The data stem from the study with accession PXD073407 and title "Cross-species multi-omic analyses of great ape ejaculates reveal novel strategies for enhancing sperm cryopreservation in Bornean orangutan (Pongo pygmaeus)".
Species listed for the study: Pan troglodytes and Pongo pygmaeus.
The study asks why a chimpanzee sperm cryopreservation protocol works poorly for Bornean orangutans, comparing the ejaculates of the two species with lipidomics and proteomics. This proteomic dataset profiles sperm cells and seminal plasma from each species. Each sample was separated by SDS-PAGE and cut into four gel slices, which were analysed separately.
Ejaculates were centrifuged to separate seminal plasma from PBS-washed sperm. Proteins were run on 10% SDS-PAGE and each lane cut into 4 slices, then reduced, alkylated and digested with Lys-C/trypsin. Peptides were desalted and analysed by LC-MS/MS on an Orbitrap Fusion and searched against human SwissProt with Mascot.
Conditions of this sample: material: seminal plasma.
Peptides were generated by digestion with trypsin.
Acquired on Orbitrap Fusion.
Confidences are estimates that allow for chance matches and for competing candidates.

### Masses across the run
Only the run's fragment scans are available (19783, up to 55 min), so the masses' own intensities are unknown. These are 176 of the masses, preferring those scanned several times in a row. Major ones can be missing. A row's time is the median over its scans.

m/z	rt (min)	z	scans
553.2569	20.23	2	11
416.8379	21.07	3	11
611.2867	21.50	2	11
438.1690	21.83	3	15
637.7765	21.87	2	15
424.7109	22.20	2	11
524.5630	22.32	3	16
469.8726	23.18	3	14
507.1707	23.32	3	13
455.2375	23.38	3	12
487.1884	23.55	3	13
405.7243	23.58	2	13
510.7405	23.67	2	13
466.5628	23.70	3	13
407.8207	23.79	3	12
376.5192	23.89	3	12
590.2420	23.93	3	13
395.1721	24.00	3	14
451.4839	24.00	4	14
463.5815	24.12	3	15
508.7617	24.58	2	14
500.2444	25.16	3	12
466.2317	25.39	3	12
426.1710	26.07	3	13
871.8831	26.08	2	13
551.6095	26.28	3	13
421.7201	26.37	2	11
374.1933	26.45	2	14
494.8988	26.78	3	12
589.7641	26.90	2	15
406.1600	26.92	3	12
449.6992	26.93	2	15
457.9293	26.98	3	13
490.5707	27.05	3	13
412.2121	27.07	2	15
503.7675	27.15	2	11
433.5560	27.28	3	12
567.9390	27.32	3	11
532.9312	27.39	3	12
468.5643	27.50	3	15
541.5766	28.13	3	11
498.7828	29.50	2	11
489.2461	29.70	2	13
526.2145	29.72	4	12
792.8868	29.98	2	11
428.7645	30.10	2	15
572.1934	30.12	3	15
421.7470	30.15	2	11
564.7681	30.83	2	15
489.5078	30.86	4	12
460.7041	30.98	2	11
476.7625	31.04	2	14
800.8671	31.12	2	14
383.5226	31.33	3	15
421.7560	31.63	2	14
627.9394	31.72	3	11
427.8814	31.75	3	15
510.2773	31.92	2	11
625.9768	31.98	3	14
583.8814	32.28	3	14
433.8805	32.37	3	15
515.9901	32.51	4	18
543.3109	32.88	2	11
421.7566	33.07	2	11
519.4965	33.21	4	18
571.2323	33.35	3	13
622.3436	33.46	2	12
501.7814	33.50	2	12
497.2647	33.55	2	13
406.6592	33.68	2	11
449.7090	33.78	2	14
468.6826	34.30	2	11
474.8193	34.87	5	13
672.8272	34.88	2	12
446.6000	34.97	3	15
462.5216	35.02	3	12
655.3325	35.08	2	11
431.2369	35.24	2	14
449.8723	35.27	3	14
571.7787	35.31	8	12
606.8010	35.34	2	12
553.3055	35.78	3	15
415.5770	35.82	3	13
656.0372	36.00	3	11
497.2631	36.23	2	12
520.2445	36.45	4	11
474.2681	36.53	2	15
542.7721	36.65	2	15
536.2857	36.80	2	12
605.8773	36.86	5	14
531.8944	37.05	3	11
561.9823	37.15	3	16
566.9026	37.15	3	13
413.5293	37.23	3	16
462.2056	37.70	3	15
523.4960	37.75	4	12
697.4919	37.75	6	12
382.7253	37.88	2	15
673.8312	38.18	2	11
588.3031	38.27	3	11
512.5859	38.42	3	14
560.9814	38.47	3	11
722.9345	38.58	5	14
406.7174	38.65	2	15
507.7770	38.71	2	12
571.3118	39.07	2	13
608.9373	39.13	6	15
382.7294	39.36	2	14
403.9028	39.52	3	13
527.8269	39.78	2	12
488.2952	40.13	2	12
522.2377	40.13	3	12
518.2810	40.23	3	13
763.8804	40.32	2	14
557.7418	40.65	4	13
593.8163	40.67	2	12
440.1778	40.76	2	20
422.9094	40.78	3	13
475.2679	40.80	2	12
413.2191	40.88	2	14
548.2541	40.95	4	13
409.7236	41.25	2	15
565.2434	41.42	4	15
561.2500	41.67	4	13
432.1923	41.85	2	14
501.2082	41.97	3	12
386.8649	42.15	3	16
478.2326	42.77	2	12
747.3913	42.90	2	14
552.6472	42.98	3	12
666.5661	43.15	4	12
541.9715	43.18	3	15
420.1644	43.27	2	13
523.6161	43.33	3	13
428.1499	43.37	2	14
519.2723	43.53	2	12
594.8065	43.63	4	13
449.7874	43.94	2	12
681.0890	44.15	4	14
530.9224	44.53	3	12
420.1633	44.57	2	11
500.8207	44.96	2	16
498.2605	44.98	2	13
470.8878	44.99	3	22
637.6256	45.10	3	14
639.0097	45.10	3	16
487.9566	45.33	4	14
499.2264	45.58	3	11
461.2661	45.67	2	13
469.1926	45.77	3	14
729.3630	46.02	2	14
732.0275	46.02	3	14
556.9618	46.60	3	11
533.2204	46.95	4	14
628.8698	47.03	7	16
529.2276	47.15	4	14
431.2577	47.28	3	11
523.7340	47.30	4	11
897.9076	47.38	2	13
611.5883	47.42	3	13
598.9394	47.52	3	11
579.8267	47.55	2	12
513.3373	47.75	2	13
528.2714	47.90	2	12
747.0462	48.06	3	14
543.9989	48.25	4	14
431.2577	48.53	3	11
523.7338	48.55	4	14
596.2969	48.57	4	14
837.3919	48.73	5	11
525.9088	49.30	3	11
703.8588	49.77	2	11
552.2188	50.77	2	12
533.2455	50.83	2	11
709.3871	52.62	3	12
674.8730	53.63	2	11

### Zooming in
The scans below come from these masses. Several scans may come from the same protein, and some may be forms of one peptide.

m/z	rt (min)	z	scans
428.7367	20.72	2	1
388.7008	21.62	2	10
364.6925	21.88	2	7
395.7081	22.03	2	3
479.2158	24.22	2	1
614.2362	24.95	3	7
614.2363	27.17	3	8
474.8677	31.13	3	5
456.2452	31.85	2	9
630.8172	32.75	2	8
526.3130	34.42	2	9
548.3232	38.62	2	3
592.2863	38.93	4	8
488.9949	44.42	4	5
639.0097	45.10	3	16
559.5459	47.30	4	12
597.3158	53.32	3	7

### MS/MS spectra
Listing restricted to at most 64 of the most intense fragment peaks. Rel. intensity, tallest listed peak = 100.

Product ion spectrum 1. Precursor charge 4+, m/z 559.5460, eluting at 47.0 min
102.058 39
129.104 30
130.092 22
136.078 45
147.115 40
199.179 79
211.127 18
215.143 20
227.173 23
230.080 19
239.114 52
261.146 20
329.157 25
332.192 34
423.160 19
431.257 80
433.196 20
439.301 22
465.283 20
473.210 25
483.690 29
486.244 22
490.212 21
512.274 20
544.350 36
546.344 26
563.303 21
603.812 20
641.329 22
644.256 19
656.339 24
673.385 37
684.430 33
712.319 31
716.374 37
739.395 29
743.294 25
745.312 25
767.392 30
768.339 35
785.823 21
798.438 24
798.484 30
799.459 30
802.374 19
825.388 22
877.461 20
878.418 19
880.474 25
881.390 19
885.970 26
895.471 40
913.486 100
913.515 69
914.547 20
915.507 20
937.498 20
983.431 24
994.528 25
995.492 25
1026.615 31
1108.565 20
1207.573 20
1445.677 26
Peptide candidates: not identified

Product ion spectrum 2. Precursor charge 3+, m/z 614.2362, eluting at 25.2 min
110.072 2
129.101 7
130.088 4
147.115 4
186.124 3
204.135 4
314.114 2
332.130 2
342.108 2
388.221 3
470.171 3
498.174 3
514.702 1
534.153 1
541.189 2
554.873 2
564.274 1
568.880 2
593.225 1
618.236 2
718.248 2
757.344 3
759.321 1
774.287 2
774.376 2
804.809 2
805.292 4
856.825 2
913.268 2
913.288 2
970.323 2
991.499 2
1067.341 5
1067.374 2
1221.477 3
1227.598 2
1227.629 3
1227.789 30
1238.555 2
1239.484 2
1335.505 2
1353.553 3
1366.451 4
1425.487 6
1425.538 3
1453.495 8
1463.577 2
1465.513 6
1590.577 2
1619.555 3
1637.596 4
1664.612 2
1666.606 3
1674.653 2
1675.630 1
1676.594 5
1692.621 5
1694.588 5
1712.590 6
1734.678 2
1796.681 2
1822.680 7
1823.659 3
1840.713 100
Peptide candidates:
1. DKMMNGGHYTYSENR with a calcium ion in place of two protons (+37.947 Da) (unlocalised)	35%
2. something else	65%
Source protein: protein deglycase (PARK7, A0A2I3SNT8), if the peptide is right
Ion assignments: 1221.477 = y10, 1335.505 = y11, 1666.606 = b14, 1840.713 = parent, 110.072 = immonium H

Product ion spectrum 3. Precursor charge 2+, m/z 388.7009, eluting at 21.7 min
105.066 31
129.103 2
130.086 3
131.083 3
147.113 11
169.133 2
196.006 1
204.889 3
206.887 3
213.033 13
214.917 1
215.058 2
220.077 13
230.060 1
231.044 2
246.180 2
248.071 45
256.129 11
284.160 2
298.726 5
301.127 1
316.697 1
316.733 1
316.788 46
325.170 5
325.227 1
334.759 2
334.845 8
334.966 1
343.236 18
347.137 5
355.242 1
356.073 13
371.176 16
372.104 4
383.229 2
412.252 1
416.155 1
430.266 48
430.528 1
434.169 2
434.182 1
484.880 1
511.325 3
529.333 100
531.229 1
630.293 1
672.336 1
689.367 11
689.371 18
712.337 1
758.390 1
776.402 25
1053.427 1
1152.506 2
Peptide candidates:
1. SC(cam)VSPVK	99%
Source protein: Secretory leukocyte peptidase inhibitor (SLPI, A4K2P4)
Ion assignments: 147.113 = y1, 246.180 = y2, 343.236 = y3, 430.266 = y4, 529.333 = y5, 689.367 = y6, 248.071 = b2, 347.137 = b3, 434.169 = b4, 531.229 = b5, 630.293 = b6, 129.103 = y1-H2O, 130.086 = y1-NH3, 325.227 = y3-H2O, 412.252 = y4-H2O, 511.325 = y5-H2O, 672.336 = y6-NH3, 230.060 = b2-H2O, 416.155 = b4-H2O, 220.077 = a2, 776.402 = parent, 284.160 = VSP internal, 383.229 = VSPV internal

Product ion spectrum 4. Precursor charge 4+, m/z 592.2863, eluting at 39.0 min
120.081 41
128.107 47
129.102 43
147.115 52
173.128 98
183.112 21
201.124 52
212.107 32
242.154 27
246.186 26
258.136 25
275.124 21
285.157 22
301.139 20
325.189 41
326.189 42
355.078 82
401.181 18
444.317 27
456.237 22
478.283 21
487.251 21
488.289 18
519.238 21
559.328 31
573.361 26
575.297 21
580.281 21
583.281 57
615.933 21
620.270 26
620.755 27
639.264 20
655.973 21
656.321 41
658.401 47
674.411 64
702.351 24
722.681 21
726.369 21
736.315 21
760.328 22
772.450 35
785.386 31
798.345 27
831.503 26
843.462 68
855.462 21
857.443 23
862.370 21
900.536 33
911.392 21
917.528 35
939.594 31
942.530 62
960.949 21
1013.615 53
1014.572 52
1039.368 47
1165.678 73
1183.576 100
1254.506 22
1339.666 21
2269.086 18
Peptide candidates:
1. VTTVASHTSDSDIPSGVTEVVVK and a potassium ion in place of a proton (+37.956 Da), position not fixed by the fragments	90%
Source protein: Clusterin (CLU, A0A6D2WXD2)
Ion assignments: 147.115 = y1, 246.186 = y2, 173.128 = y3 2+, 444.317 = y4, 573.361 = y5, 674.411 = y6, 917.528 = y9, 1014.572 = y10, 785.386 = y15 2+, 655.973 = y19 3+, 722.681 = y21 3+, 201.124 = b2, 129.102 = y1-H2O, 183.112 = b2-H2O, 1183.576 = parent 2+

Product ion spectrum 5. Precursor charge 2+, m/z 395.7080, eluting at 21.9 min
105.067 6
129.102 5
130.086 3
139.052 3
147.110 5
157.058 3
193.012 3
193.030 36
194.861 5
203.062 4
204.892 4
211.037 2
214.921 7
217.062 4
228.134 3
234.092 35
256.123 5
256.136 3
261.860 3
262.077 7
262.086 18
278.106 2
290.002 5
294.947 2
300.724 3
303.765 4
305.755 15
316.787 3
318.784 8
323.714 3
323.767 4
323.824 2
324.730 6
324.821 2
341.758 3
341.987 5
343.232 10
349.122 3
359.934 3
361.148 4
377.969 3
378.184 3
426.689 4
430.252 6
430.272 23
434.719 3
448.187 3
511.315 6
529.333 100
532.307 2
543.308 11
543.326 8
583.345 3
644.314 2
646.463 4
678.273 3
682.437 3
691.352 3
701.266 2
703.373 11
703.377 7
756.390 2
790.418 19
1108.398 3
Compared with scan 3, this peptide measures about 14.01 Da heavier. The peaks in common include scan 3's y1, y3, y4 and y5. Moved by the same mass: that scan's b2 to 262.086, b3 to 361.148, b4 to 448.187, b6 to 644.314, y6 to 703.377.
Peptide candidates:
1. SC(pam)VSPVK	90%
Source protein: Secretory leukocyte peptidase inhibitor (SLPI, A4K2P4)
Ion assignments: 147.110 = y1, 343.232 = y3, 430.272 = y4, 529.333 = y5, 703.377 = y6, 262.086 = b2, 361.148 = b3, 448.187 = b4, 644.314 = b6, 129.102 = y1-H2O, 130.086 = y1-NH3, 511.315 = y5-H2O, 234.092 = a2

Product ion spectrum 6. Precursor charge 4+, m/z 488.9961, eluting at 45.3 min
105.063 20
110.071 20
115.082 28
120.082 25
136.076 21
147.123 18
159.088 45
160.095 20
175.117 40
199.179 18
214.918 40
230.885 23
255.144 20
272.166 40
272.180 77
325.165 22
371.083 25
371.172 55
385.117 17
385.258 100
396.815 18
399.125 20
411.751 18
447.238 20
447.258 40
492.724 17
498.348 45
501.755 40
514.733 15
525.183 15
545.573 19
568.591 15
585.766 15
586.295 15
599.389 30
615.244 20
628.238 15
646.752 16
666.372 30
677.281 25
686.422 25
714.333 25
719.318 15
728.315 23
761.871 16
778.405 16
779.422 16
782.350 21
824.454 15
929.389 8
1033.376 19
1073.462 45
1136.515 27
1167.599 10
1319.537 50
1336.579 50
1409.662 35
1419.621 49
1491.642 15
Peptide candidates:
1. EEHEVAVLGAPPSTILPR + a calcium ion in place of two protons (+37.947 Da) (site open)	40%
2. something else	60%
Source protein: Interferon induced transmembrane protein 1 (IFITM1, H2R5P4), if the peptide is right
Ion assignments: 175.117 = y1, 385.258 = y3, 599.389 = y5, 686.422 = y6, 779.422 = y15 2+, 1073.462 = b10, 585.766 = b11 2+, 255.144 = y2-NH3, 1336.579 = b13-H2O, 719.318 = b14-H2O 2+, 110.071 = immonium H

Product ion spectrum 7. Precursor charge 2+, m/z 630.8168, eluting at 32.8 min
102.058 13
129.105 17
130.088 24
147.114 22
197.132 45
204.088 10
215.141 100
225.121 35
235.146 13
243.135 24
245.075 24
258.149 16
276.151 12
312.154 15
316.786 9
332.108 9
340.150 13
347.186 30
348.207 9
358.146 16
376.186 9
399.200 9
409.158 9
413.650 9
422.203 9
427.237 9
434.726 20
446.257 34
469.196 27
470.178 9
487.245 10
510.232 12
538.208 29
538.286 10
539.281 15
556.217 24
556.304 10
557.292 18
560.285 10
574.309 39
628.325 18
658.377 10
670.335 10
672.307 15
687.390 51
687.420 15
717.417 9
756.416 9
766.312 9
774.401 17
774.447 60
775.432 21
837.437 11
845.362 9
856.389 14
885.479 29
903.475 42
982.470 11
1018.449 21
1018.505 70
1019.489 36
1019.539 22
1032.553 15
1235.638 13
Peptide candidates:
1. ELDESLQVAEK	99%
Source protein: Clusterin (CLU, A0A6D2WXD2)
Ion assignments: 147.114 = y1, 276.151 = y2, 347.186 = y3, 446.257 = y4, 574.309 = y5, 774.447 = y7, 903.475 = y8, 1018.505 = y9, 243.135 = b2, 130.088 = y1-NH3, 258.149 = y2-H2O, 556.304 = y5-H2O, 557.292 = y5-NH3, 756.416 = y7-H2O, 885.479 = y8-H2O, 225.121 = b2-H2O, 340.150 = b3-H2O, 469.196 = b4-H2O, 556.217 = b5-H2O, 215.141 = a2, 245.075 = DE internal, 332.108 = DES internal

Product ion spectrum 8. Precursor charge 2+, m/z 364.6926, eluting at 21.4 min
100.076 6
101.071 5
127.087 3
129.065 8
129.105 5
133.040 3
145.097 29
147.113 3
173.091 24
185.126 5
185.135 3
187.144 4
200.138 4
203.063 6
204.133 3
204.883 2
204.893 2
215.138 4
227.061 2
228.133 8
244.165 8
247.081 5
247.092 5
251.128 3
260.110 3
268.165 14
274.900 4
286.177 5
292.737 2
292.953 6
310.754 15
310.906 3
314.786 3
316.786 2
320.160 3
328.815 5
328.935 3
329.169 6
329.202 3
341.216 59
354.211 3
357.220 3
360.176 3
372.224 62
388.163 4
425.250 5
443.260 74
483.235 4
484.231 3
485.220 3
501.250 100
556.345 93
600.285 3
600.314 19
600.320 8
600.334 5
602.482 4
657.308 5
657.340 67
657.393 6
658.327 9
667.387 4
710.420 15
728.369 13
Peptide candidates:
1. AGVC(cam)PPK	90%
Source protein: Secretory leukocyte peptidase inhibitor (SLPI, A4K2P4)
Ion assignments: 147.113 = y1, 244.165 = y2, 341.216 = y3, 501.250 = y4, 251.128 = y4 2+, 600.320 = y5, 657.340 = y6, 329.169 = y6 2+, 129.065 = b2, 228.133 = b3, 388.163 = b4, 485.220 = b5, 483.235 = y4-H2O, 484.231 = y4-NH3, 101.071 = a2, 200.138 = a3, 728.369 = parent

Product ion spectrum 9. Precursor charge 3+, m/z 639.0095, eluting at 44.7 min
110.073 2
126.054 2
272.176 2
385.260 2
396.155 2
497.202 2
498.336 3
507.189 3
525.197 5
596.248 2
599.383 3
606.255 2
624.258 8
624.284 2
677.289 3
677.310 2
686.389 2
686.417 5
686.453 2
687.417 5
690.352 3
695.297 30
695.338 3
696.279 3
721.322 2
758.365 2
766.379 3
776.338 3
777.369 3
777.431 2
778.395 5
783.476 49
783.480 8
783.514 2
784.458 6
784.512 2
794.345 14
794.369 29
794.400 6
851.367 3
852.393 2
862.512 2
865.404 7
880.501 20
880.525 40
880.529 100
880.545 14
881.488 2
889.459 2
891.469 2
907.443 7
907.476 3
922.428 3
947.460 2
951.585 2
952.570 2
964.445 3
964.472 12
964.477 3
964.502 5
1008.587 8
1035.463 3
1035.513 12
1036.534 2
Peptide candidates:
1. EEHEVAVLGAPPSTILPR	99%
Source protein: Interferon induced transmembrane protein 1 (IFITM1, H2R5P4)
Ion assignments: 272.176 = y2, 385.260 = y3, 498.336 = y4, 599.383 = y5, 686.417 = y6, 783.476 = y7, 880.525 = y8, 1008.587 = y10, 396.155 = b3, 525.197 = b4, 624.258 = b5, 695.297 = b6, 794.369 = b7, 907.443 = b8, 964.472 = b9, 1035.513 = b10, 862.512 = y8-H2O, 687.417 = y14-NH3 2+, 507.189 = b4-H2O, 606.255 = b5-H2O, 677.289 = b6-H2O, 497.202 = a4, 766.379 = a7, 110.073 = immonium H

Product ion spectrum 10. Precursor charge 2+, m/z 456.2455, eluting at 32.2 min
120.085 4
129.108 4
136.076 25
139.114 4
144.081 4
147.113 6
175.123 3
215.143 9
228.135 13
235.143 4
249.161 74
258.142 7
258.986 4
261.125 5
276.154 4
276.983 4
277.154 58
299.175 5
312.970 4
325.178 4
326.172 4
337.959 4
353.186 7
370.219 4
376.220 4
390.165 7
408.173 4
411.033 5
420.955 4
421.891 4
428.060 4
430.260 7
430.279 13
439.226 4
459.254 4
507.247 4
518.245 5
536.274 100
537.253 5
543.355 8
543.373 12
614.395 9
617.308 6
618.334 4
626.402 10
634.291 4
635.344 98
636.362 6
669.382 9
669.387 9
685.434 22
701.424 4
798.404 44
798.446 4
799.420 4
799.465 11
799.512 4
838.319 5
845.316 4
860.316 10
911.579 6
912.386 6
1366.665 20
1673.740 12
Peptide candidates:
1. LYVPYEK	99%
Source protein: CRISP3 isoform 3 (CK820_G0007373, A0A2J8P0U8)
Ion assignments: 147.113 = y1, 276.154 = y2, 439.226 = y3, 536.274 = y4, 635.344 = y5, 798.404 = y6, 277.154 = b2, 376.220 = b3, 258.142 = y2-H2O, 618.334 = b5-H2O, 249.161 = a2, 261.125 = PY internal, 390.165 = PYE internal, 136.076 = immonium Y

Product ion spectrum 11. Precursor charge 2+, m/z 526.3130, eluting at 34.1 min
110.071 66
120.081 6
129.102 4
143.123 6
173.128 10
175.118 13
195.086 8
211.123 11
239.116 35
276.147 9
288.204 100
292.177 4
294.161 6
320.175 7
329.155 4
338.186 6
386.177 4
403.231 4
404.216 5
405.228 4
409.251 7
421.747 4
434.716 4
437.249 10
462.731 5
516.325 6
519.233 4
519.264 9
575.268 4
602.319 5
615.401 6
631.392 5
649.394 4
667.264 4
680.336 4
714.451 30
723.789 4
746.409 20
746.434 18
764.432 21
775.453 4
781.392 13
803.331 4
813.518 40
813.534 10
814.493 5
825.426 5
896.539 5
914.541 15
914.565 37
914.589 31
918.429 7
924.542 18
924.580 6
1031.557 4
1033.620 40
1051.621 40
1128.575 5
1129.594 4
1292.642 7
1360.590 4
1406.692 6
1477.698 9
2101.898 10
Peptide candidates:
1. HTVVVLDLR	99%
Source protein: Protein-glutamine gamma-glutamyltransferase 4 (TGM4, Q3I1X6)
Ion assignments: 175.118 = y1, 288.204 = y2, 403.231 = y3, 714.451 = y6, 813.518 = y7, 914.565 = y8, 239.116 = b2, 338.186 = b3, 437.249 = b4, 649.394 = b6, 764.432 = b7, 320.175 = b3-H2O, 631.392 = b6-H2O, 746.409 = b7-H2O, 1051.621 = parent, 110.071 = immonium H

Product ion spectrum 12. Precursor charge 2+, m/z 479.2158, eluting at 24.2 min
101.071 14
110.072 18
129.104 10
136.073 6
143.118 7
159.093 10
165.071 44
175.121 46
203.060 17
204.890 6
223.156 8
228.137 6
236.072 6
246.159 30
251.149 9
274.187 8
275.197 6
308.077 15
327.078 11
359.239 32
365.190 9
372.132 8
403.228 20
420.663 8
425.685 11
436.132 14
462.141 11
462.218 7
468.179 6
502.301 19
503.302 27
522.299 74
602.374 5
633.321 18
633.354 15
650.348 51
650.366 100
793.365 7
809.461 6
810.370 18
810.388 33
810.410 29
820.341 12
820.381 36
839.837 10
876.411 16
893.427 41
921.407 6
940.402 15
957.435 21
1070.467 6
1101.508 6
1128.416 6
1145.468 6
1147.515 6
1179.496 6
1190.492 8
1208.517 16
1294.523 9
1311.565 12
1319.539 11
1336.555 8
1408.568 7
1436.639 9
Peptide candidates:
1. M(ox)C(cam)QYLAR	99%
Source protein: Progestagen associated endometrial protein (PAEP, A0A2I3RTD0)
Ion assignments: 175.121 = y1, 246.159 = y2, 359.239 = y3, 522.299 = y4, 650.366 = y5, 810.388 = y6, 308.077 = b2, 436.132 = b3, 793.365 = y6-NH3, 372.132 = b3-CH4SO, 957.435 = parent, 101.071 = immonium Q, 136.073 = immonium Y

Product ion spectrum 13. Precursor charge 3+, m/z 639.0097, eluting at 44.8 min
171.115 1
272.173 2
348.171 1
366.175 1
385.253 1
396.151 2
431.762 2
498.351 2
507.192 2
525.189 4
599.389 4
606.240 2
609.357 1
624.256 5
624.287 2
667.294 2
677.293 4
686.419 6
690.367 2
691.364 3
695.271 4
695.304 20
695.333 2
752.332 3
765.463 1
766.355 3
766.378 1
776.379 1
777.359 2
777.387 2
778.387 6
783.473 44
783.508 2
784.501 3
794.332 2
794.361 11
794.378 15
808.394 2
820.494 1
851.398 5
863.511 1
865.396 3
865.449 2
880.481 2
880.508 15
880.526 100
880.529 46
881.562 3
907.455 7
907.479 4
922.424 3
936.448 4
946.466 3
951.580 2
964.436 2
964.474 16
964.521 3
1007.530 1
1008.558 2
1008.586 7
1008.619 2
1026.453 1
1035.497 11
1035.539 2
The same precursor as scan 9 and at about the same time. The peaks in common include that scan's b10, y2, y3, y5, y6, y7, y8 and y10.
Peptide candidates:
1. EEHEVAVLGAPPSTILPR	99%
Source protein: Interferon induced transmembrane protein 1 (IFITM1, H2R5P4)
Ion assignments: 272.173 = y2, 385.253 = y3, 599.389 = y5, 686.419 = y6, 783.473 = y7, 880.526 = y8, 951.580 = y9, 1008.586 = y10, 396.151 = b3, 525.189 = b4, 624.256 = b5, 695.304 = b6, 794.361 = b7, 907.455 = b8, 964.474 = b9, 1035.497 = b10, 765.463 = y7-H2O, 863.511 = y8-NH3, 431.762 = y8-H2O 2+, 507.192 = b4-H2O, 606.240 = b5-H2O, 677.293 = b6-H2O, 946.466 = b9-H2O, 766.378 = a7, 171.115 = VA internal, 366.175 = HEV internal, 609.357 = PPSTIL internal

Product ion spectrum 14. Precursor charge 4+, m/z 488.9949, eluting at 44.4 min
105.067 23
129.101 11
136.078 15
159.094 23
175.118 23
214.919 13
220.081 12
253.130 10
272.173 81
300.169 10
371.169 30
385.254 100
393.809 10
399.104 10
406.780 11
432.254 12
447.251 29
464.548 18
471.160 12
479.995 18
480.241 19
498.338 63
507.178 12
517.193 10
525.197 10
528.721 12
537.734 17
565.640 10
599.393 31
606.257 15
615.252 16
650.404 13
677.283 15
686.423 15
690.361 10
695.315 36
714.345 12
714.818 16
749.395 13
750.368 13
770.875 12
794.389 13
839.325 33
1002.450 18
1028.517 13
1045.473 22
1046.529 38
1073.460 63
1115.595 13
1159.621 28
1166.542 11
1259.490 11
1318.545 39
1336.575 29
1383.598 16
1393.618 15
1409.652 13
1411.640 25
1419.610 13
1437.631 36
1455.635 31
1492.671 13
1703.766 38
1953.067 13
Peptide candidates: unknown

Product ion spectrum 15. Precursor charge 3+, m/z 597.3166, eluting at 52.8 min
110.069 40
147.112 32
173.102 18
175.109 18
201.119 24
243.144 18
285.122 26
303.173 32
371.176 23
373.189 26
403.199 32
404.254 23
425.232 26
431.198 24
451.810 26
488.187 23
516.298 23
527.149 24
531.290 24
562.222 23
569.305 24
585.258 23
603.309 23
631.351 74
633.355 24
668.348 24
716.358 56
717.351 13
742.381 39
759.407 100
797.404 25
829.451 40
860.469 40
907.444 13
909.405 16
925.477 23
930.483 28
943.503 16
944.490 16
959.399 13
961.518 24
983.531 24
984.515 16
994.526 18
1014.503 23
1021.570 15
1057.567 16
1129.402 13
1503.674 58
Peptide candidates:
1. DPAFTALLTTQTQVQR	90%
Source protein: CRISP3 isoform 3 (CK820_G0007373, A0A2J8P0U8)
Ion assignments: 303.173 = y2, 631.351 = y5, 759.407 = y6, 860.469 = y7, 961.518 = y8, 431.198 = b4, 716.358 = b7, 829.451 = b8, 930.483 = b9, 742.381 = y6-NH3, 943.503 = y8-H2O, 944.490 = y8-NH3, 1057.567 = y9-NH3, 585.258 = b6-H2O, 403.199 = a4

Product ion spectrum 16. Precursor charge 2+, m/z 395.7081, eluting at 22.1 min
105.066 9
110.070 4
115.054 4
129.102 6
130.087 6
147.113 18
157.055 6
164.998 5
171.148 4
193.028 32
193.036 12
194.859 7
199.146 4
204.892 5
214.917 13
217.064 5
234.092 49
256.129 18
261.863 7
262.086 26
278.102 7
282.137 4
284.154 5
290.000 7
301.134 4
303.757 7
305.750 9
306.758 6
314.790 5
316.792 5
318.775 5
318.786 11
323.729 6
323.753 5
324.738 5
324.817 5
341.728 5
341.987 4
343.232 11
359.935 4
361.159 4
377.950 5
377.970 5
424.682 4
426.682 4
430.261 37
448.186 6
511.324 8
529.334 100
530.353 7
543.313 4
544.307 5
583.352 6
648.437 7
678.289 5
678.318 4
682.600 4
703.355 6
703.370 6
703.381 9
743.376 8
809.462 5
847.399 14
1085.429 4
Same precursor as scan 5 and at about the same time. Shared peaks include scan 5's b2, b4, y1, y3, y4, y5 and y6.
Peptide candidates:
1. SC(pam)VSPVK	90%
Source protein: Secretory leukocyte peptidase inhibitor (SLPI, A4K2P4)
Ion assignments: 147.113 = y1, 343.232 = y3, 430.261 = y4, 529.334 = y5, 703.381 = y6, 262.086 = b2, 448.186 = b4, 129.102 = y1-H2O, 130.087 = y1-NH3, 511.324 = y5-H2O, 234.092 = a2

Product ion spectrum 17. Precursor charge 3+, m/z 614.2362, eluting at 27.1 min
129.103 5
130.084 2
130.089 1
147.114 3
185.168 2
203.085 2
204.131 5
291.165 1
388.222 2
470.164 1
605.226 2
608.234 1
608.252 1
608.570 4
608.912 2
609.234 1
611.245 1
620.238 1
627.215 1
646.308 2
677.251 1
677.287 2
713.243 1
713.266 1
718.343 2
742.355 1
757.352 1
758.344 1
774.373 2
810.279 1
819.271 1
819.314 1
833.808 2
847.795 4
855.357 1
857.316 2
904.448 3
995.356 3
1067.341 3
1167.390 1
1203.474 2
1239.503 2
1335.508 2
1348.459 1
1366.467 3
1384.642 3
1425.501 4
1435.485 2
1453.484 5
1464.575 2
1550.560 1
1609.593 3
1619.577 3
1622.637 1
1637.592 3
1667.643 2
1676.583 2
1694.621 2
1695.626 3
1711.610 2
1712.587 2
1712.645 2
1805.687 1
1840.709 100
Peptide candidates:
1. DKMMNGGHYTYSENR and a calcium ion in place of two protons (+37.947 Da), position not fixed by the fragments	35%
2. something else	65%
Source protein: protein deglycase (PARK7, A0A2I3SNT8), if the peptide is right
Ion assignments: 611.245 = y10 2+, 1335.508 = y11, 677.287 = b6, 833.808 = b14 2+, 608.234 = parent-H2O 3+, 608.570 = parent-NH3 3+, 1840.709 = parent

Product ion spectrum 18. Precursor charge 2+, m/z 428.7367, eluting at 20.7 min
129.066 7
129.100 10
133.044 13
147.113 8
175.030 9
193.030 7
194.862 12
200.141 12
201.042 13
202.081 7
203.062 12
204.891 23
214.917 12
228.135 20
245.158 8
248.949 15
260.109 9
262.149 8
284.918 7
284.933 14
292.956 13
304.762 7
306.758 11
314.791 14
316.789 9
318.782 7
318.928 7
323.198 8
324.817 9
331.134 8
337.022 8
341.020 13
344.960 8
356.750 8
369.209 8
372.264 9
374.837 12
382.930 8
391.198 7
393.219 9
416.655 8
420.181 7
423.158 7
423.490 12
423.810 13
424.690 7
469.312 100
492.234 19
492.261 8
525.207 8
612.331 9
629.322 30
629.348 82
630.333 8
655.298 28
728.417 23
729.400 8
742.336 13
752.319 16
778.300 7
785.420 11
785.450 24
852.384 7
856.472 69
Relative to scan 8, the neutral mass is about 128.09 Da heavier. The peaks in common include that scan's b2, b3 and y1. Shifted by that mass, divided by the ion's charge: that scan's y3 to 469.312 (y4 here), y4 to 629.348 (y5 here), y5 to 728.417 (y6 here), y6 to 785.420 (y7 here), y6 2+ to 393.219 (y7 2+ here).
Peptide candidates:
1. AGVC(cam)PPKK	99%
Source protein: Secretory leukocyte peptidase inhibitor (SLPI, A4K2P4)
Ion assignments: 147.113 = y1, 372.264 = y3, 469.312 = y4, 629.348 = y5, 728.417 = y6, 785.420 = y7, 393.219 = y7 2+, 129.066 = b2, 228.135 = b3, 200.141 = a3, 856.472 = parent, 133.044 = immonium C(cam)

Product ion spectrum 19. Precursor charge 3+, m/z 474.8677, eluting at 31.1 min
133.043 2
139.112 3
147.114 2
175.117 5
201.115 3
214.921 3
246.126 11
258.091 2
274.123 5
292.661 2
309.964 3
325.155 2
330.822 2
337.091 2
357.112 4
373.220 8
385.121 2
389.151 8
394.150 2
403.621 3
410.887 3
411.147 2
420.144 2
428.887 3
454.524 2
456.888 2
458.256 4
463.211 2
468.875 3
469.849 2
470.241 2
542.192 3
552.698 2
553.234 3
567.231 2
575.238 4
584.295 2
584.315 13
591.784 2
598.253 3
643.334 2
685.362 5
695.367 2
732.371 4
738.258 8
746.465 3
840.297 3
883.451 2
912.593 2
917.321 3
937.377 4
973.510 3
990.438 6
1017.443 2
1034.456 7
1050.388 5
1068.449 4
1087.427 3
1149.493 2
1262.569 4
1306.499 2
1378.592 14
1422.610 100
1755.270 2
Peptide candidates:
1. C(cam)LDPVDTPNPTR, carrying a calcium ion in place of two protons (+37.947 Da) at an undetermined site	90%
Source protein: Secretory leukocyte peptidase inhibitor (SLPI, A4K2P4)
Ion assignments: 175.117 = y1, 373.220 = y3, 584.315 = y5, 292.661 = y5 2+, 685.362 = y6, 1034.456 = y9, 1149.493 = y10, 575.238 = y10 2+, 1262.569 = y11, 274.123 = b2, 389.151 = b3, 1050.388 = b9, 470.241 = y4-NH3, 1017.443 = y9-NH3, 133.043 = a1, 246.126 = a2

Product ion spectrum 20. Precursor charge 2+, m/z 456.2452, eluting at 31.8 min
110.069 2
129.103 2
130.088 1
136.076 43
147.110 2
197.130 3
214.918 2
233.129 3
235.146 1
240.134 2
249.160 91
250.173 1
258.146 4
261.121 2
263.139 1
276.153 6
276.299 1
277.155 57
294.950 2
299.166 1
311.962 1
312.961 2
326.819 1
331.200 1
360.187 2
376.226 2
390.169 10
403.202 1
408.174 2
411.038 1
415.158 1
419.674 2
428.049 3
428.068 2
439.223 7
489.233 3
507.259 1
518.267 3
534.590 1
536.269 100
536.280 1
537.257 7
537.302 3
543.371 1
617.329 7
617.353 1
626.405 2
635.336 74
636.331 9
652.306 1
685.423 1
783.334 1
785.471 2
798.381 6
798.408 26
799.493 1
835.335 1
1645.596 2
The same precursor as scan 10 and at about the same time. Recurring here: scan 10's b2, b3, y1, y2, y3, y4, y5 and y6.
Peptide candidates:
1. LYVPYEK	99%
Source protein: CRISP3 isoform 3 (CK820_G0007373, A0A2J8P0U8)
Ion assignments: 147.110 = y1, 276.153 = y2, 439.223 = y3, 536.269 = y4, 635.336 = y5, 798.408 = y6, 277.155 = b2, 376.226 = b3, 636.331 = b5, 129.103 = y1-H2O, 130.088 = y1-NH3, 258.146 = y2-H2O, 518.267 = y4-H2O, 617.329 = y5-H2O, 249.160 = a2, 233.129 = PY-CO internal, 261.121 = PY internal, 263.139 = YV internal, 360.187 = YVP internal, 489.233 = VPYE internal, 136.076 = immonium Y

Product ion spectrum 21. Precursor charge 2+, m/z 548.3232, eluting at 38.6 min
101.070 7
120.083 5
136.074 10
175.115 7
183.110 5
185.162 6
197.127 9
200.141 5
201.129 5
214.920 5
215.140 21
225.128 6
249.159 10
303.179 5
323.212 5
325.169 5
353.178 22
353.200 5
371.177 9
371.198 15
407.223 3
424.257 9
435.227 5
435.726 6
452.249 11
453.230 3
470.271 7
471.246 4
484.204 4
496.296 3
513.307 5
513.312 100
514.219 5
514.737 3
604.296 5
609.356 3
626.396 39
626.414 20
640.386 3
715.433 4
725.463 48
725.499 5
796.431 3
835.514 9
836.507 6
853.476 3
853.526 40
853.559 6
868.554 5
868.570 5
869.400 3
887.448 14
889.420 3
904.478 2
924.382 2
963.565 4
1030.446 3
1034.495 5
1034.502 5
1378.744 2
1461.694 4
Peptide candidates:
1. EIQVIPLQR	90%
Source protein: Inositol-1-monophosphatase (CK820_G0022439, A0A2J8MA17)
Ion assignments: 303.179 = y2, 513.312 = y4, 626.396 = y5, 725.463 = y6, 853.526 = y7, 371.198 = b3, 496.296 = y4-NH3, 836.507 = y7-NH3, 353.178 = b3-H2O, 452.249 = b4-H2O, 453.230 = b4-NH3, 215.140 = a2, 101.070 = immonium Q

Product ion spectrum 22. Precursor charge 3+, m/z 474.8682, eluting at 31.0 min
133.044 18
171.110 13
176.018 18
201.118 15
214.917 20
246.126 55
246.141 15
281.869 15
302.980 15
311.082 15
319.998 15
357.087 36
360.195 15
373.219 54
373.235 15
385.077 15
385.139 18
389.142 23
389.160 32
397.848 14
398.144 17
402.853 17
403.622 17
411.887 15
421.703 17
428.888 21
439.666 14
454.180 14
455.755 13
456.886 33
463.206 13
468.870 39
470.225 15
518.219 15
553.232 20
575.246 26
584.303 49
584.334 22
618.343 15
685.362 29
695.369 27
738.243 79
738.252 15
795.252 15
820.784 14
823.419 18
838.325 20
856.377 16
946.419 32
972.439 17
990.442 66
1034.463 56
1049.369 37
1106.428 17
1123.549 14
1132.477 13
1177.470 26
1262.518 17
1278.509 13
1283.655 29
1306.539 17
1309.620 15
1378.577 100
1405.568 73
Peptide candidates:
1. C(cam)LDPVDTPNPTR and a calcium ion in place of two protons (+37.947 Da), position not fixed by the fragments	40%
2. something else	60%
Source protein: Secretory leukocyte peptidase inhibitor (SLPI, A4K2P4), if the peptide is right
Ion assignments: 373.219 = y3, 685.362 = y6, 1034.463 = y9, 575.246 = y10 2+, 738.243 = b6, 133.044 = a1, 246.126 = a2, 468.870 = parent-H2O 3+

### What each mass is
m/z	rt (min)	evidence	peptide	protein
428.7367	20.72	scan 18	AGVC(cam)PPKK	SLPI
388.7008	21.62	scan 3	SC(cam)VSPVK	SLPI
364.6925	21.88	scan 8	AGVC(cam)PPK	SLPI
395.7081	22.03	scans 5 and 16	SC(pam)VSPVK	SLPI
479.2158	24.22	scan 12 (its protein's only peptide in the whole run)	M(ox)C(cam)QYLAR	PAEP (rests on one peptide)
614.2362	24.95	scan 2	DKMMNGGHYTYSENR and a calcium ion in place of two protons (+37.947 Da), position not fixed by the fragments (only a guess)	PARK7, if the peptide is right
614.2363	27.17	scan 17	DKMMNGGHYTYSENR with a calcium ion in place of two protons (+37.947 Da) (unlocalised) (only a guess)	PARK7, if the peptide is right
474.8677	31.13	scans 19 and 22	C(cam)LDPVDTPNPTR and a calcium ion in place of two protons (+37.947 Da), position not fixed by the fragments	SLPI
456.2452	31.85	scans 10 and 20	LYVPYEK	CRISP3 isoform 3 (A0A2J8P0U8)
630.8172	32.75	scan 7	ELDESLQVAEK	CLU
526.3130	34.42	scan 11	HTVVVLDLR	TGM4
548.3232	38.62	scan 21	EIQVIPLQR	Inositol-1-monophosphatase (A0A2J8MA17)
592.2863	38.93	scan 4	VTTVASHTSDSDIPSGVTEVVVK and a potassium ion in place of a proton (+37.956 Da), position not fixed by the fragments	CLU
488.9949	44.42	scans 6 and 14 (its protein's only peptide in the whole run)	EEHEVAVLGAPPSTILPR + a calcium ion in place of two protons (+37.947 Da) (site open) (only a guess)	IFITM1, if the peptide is right (rests on one peptide)
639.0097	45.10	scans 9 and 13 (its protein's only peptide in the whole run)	EEHEVAVLGAPPSTILPR	IFITM1 (rests on one peptide)
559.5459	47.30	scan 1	unlabelled	-
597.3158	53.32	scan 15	DPAFTALLTTQTQVQR	CRISP3 isoform 3 (A0A2J8P0U8)

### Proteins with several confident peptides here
- Scans 3, 5, 8, 16, 18 and 19: 4 peptides of Secretory leukocyte peptidase inhibitor (SLPI, A4K2P4). These scans cover residues 32-39, 72-83 and 125-131 of its 132 residues. Scan 22 may belong here too.
- Scans 4 and 7: 2 peptides of Clusterin (CLU, A0A6D2WXD2). These scans cover residues 326-336 and 386-408 of its 449 residues.
- Scans 10, 15 and 20: 2 peptides of CRISP3 isoform 3 (CK820_G0007373, A0A2J8P0U8). These scans cover residues 56-71 and 212-218 of its 276 residues.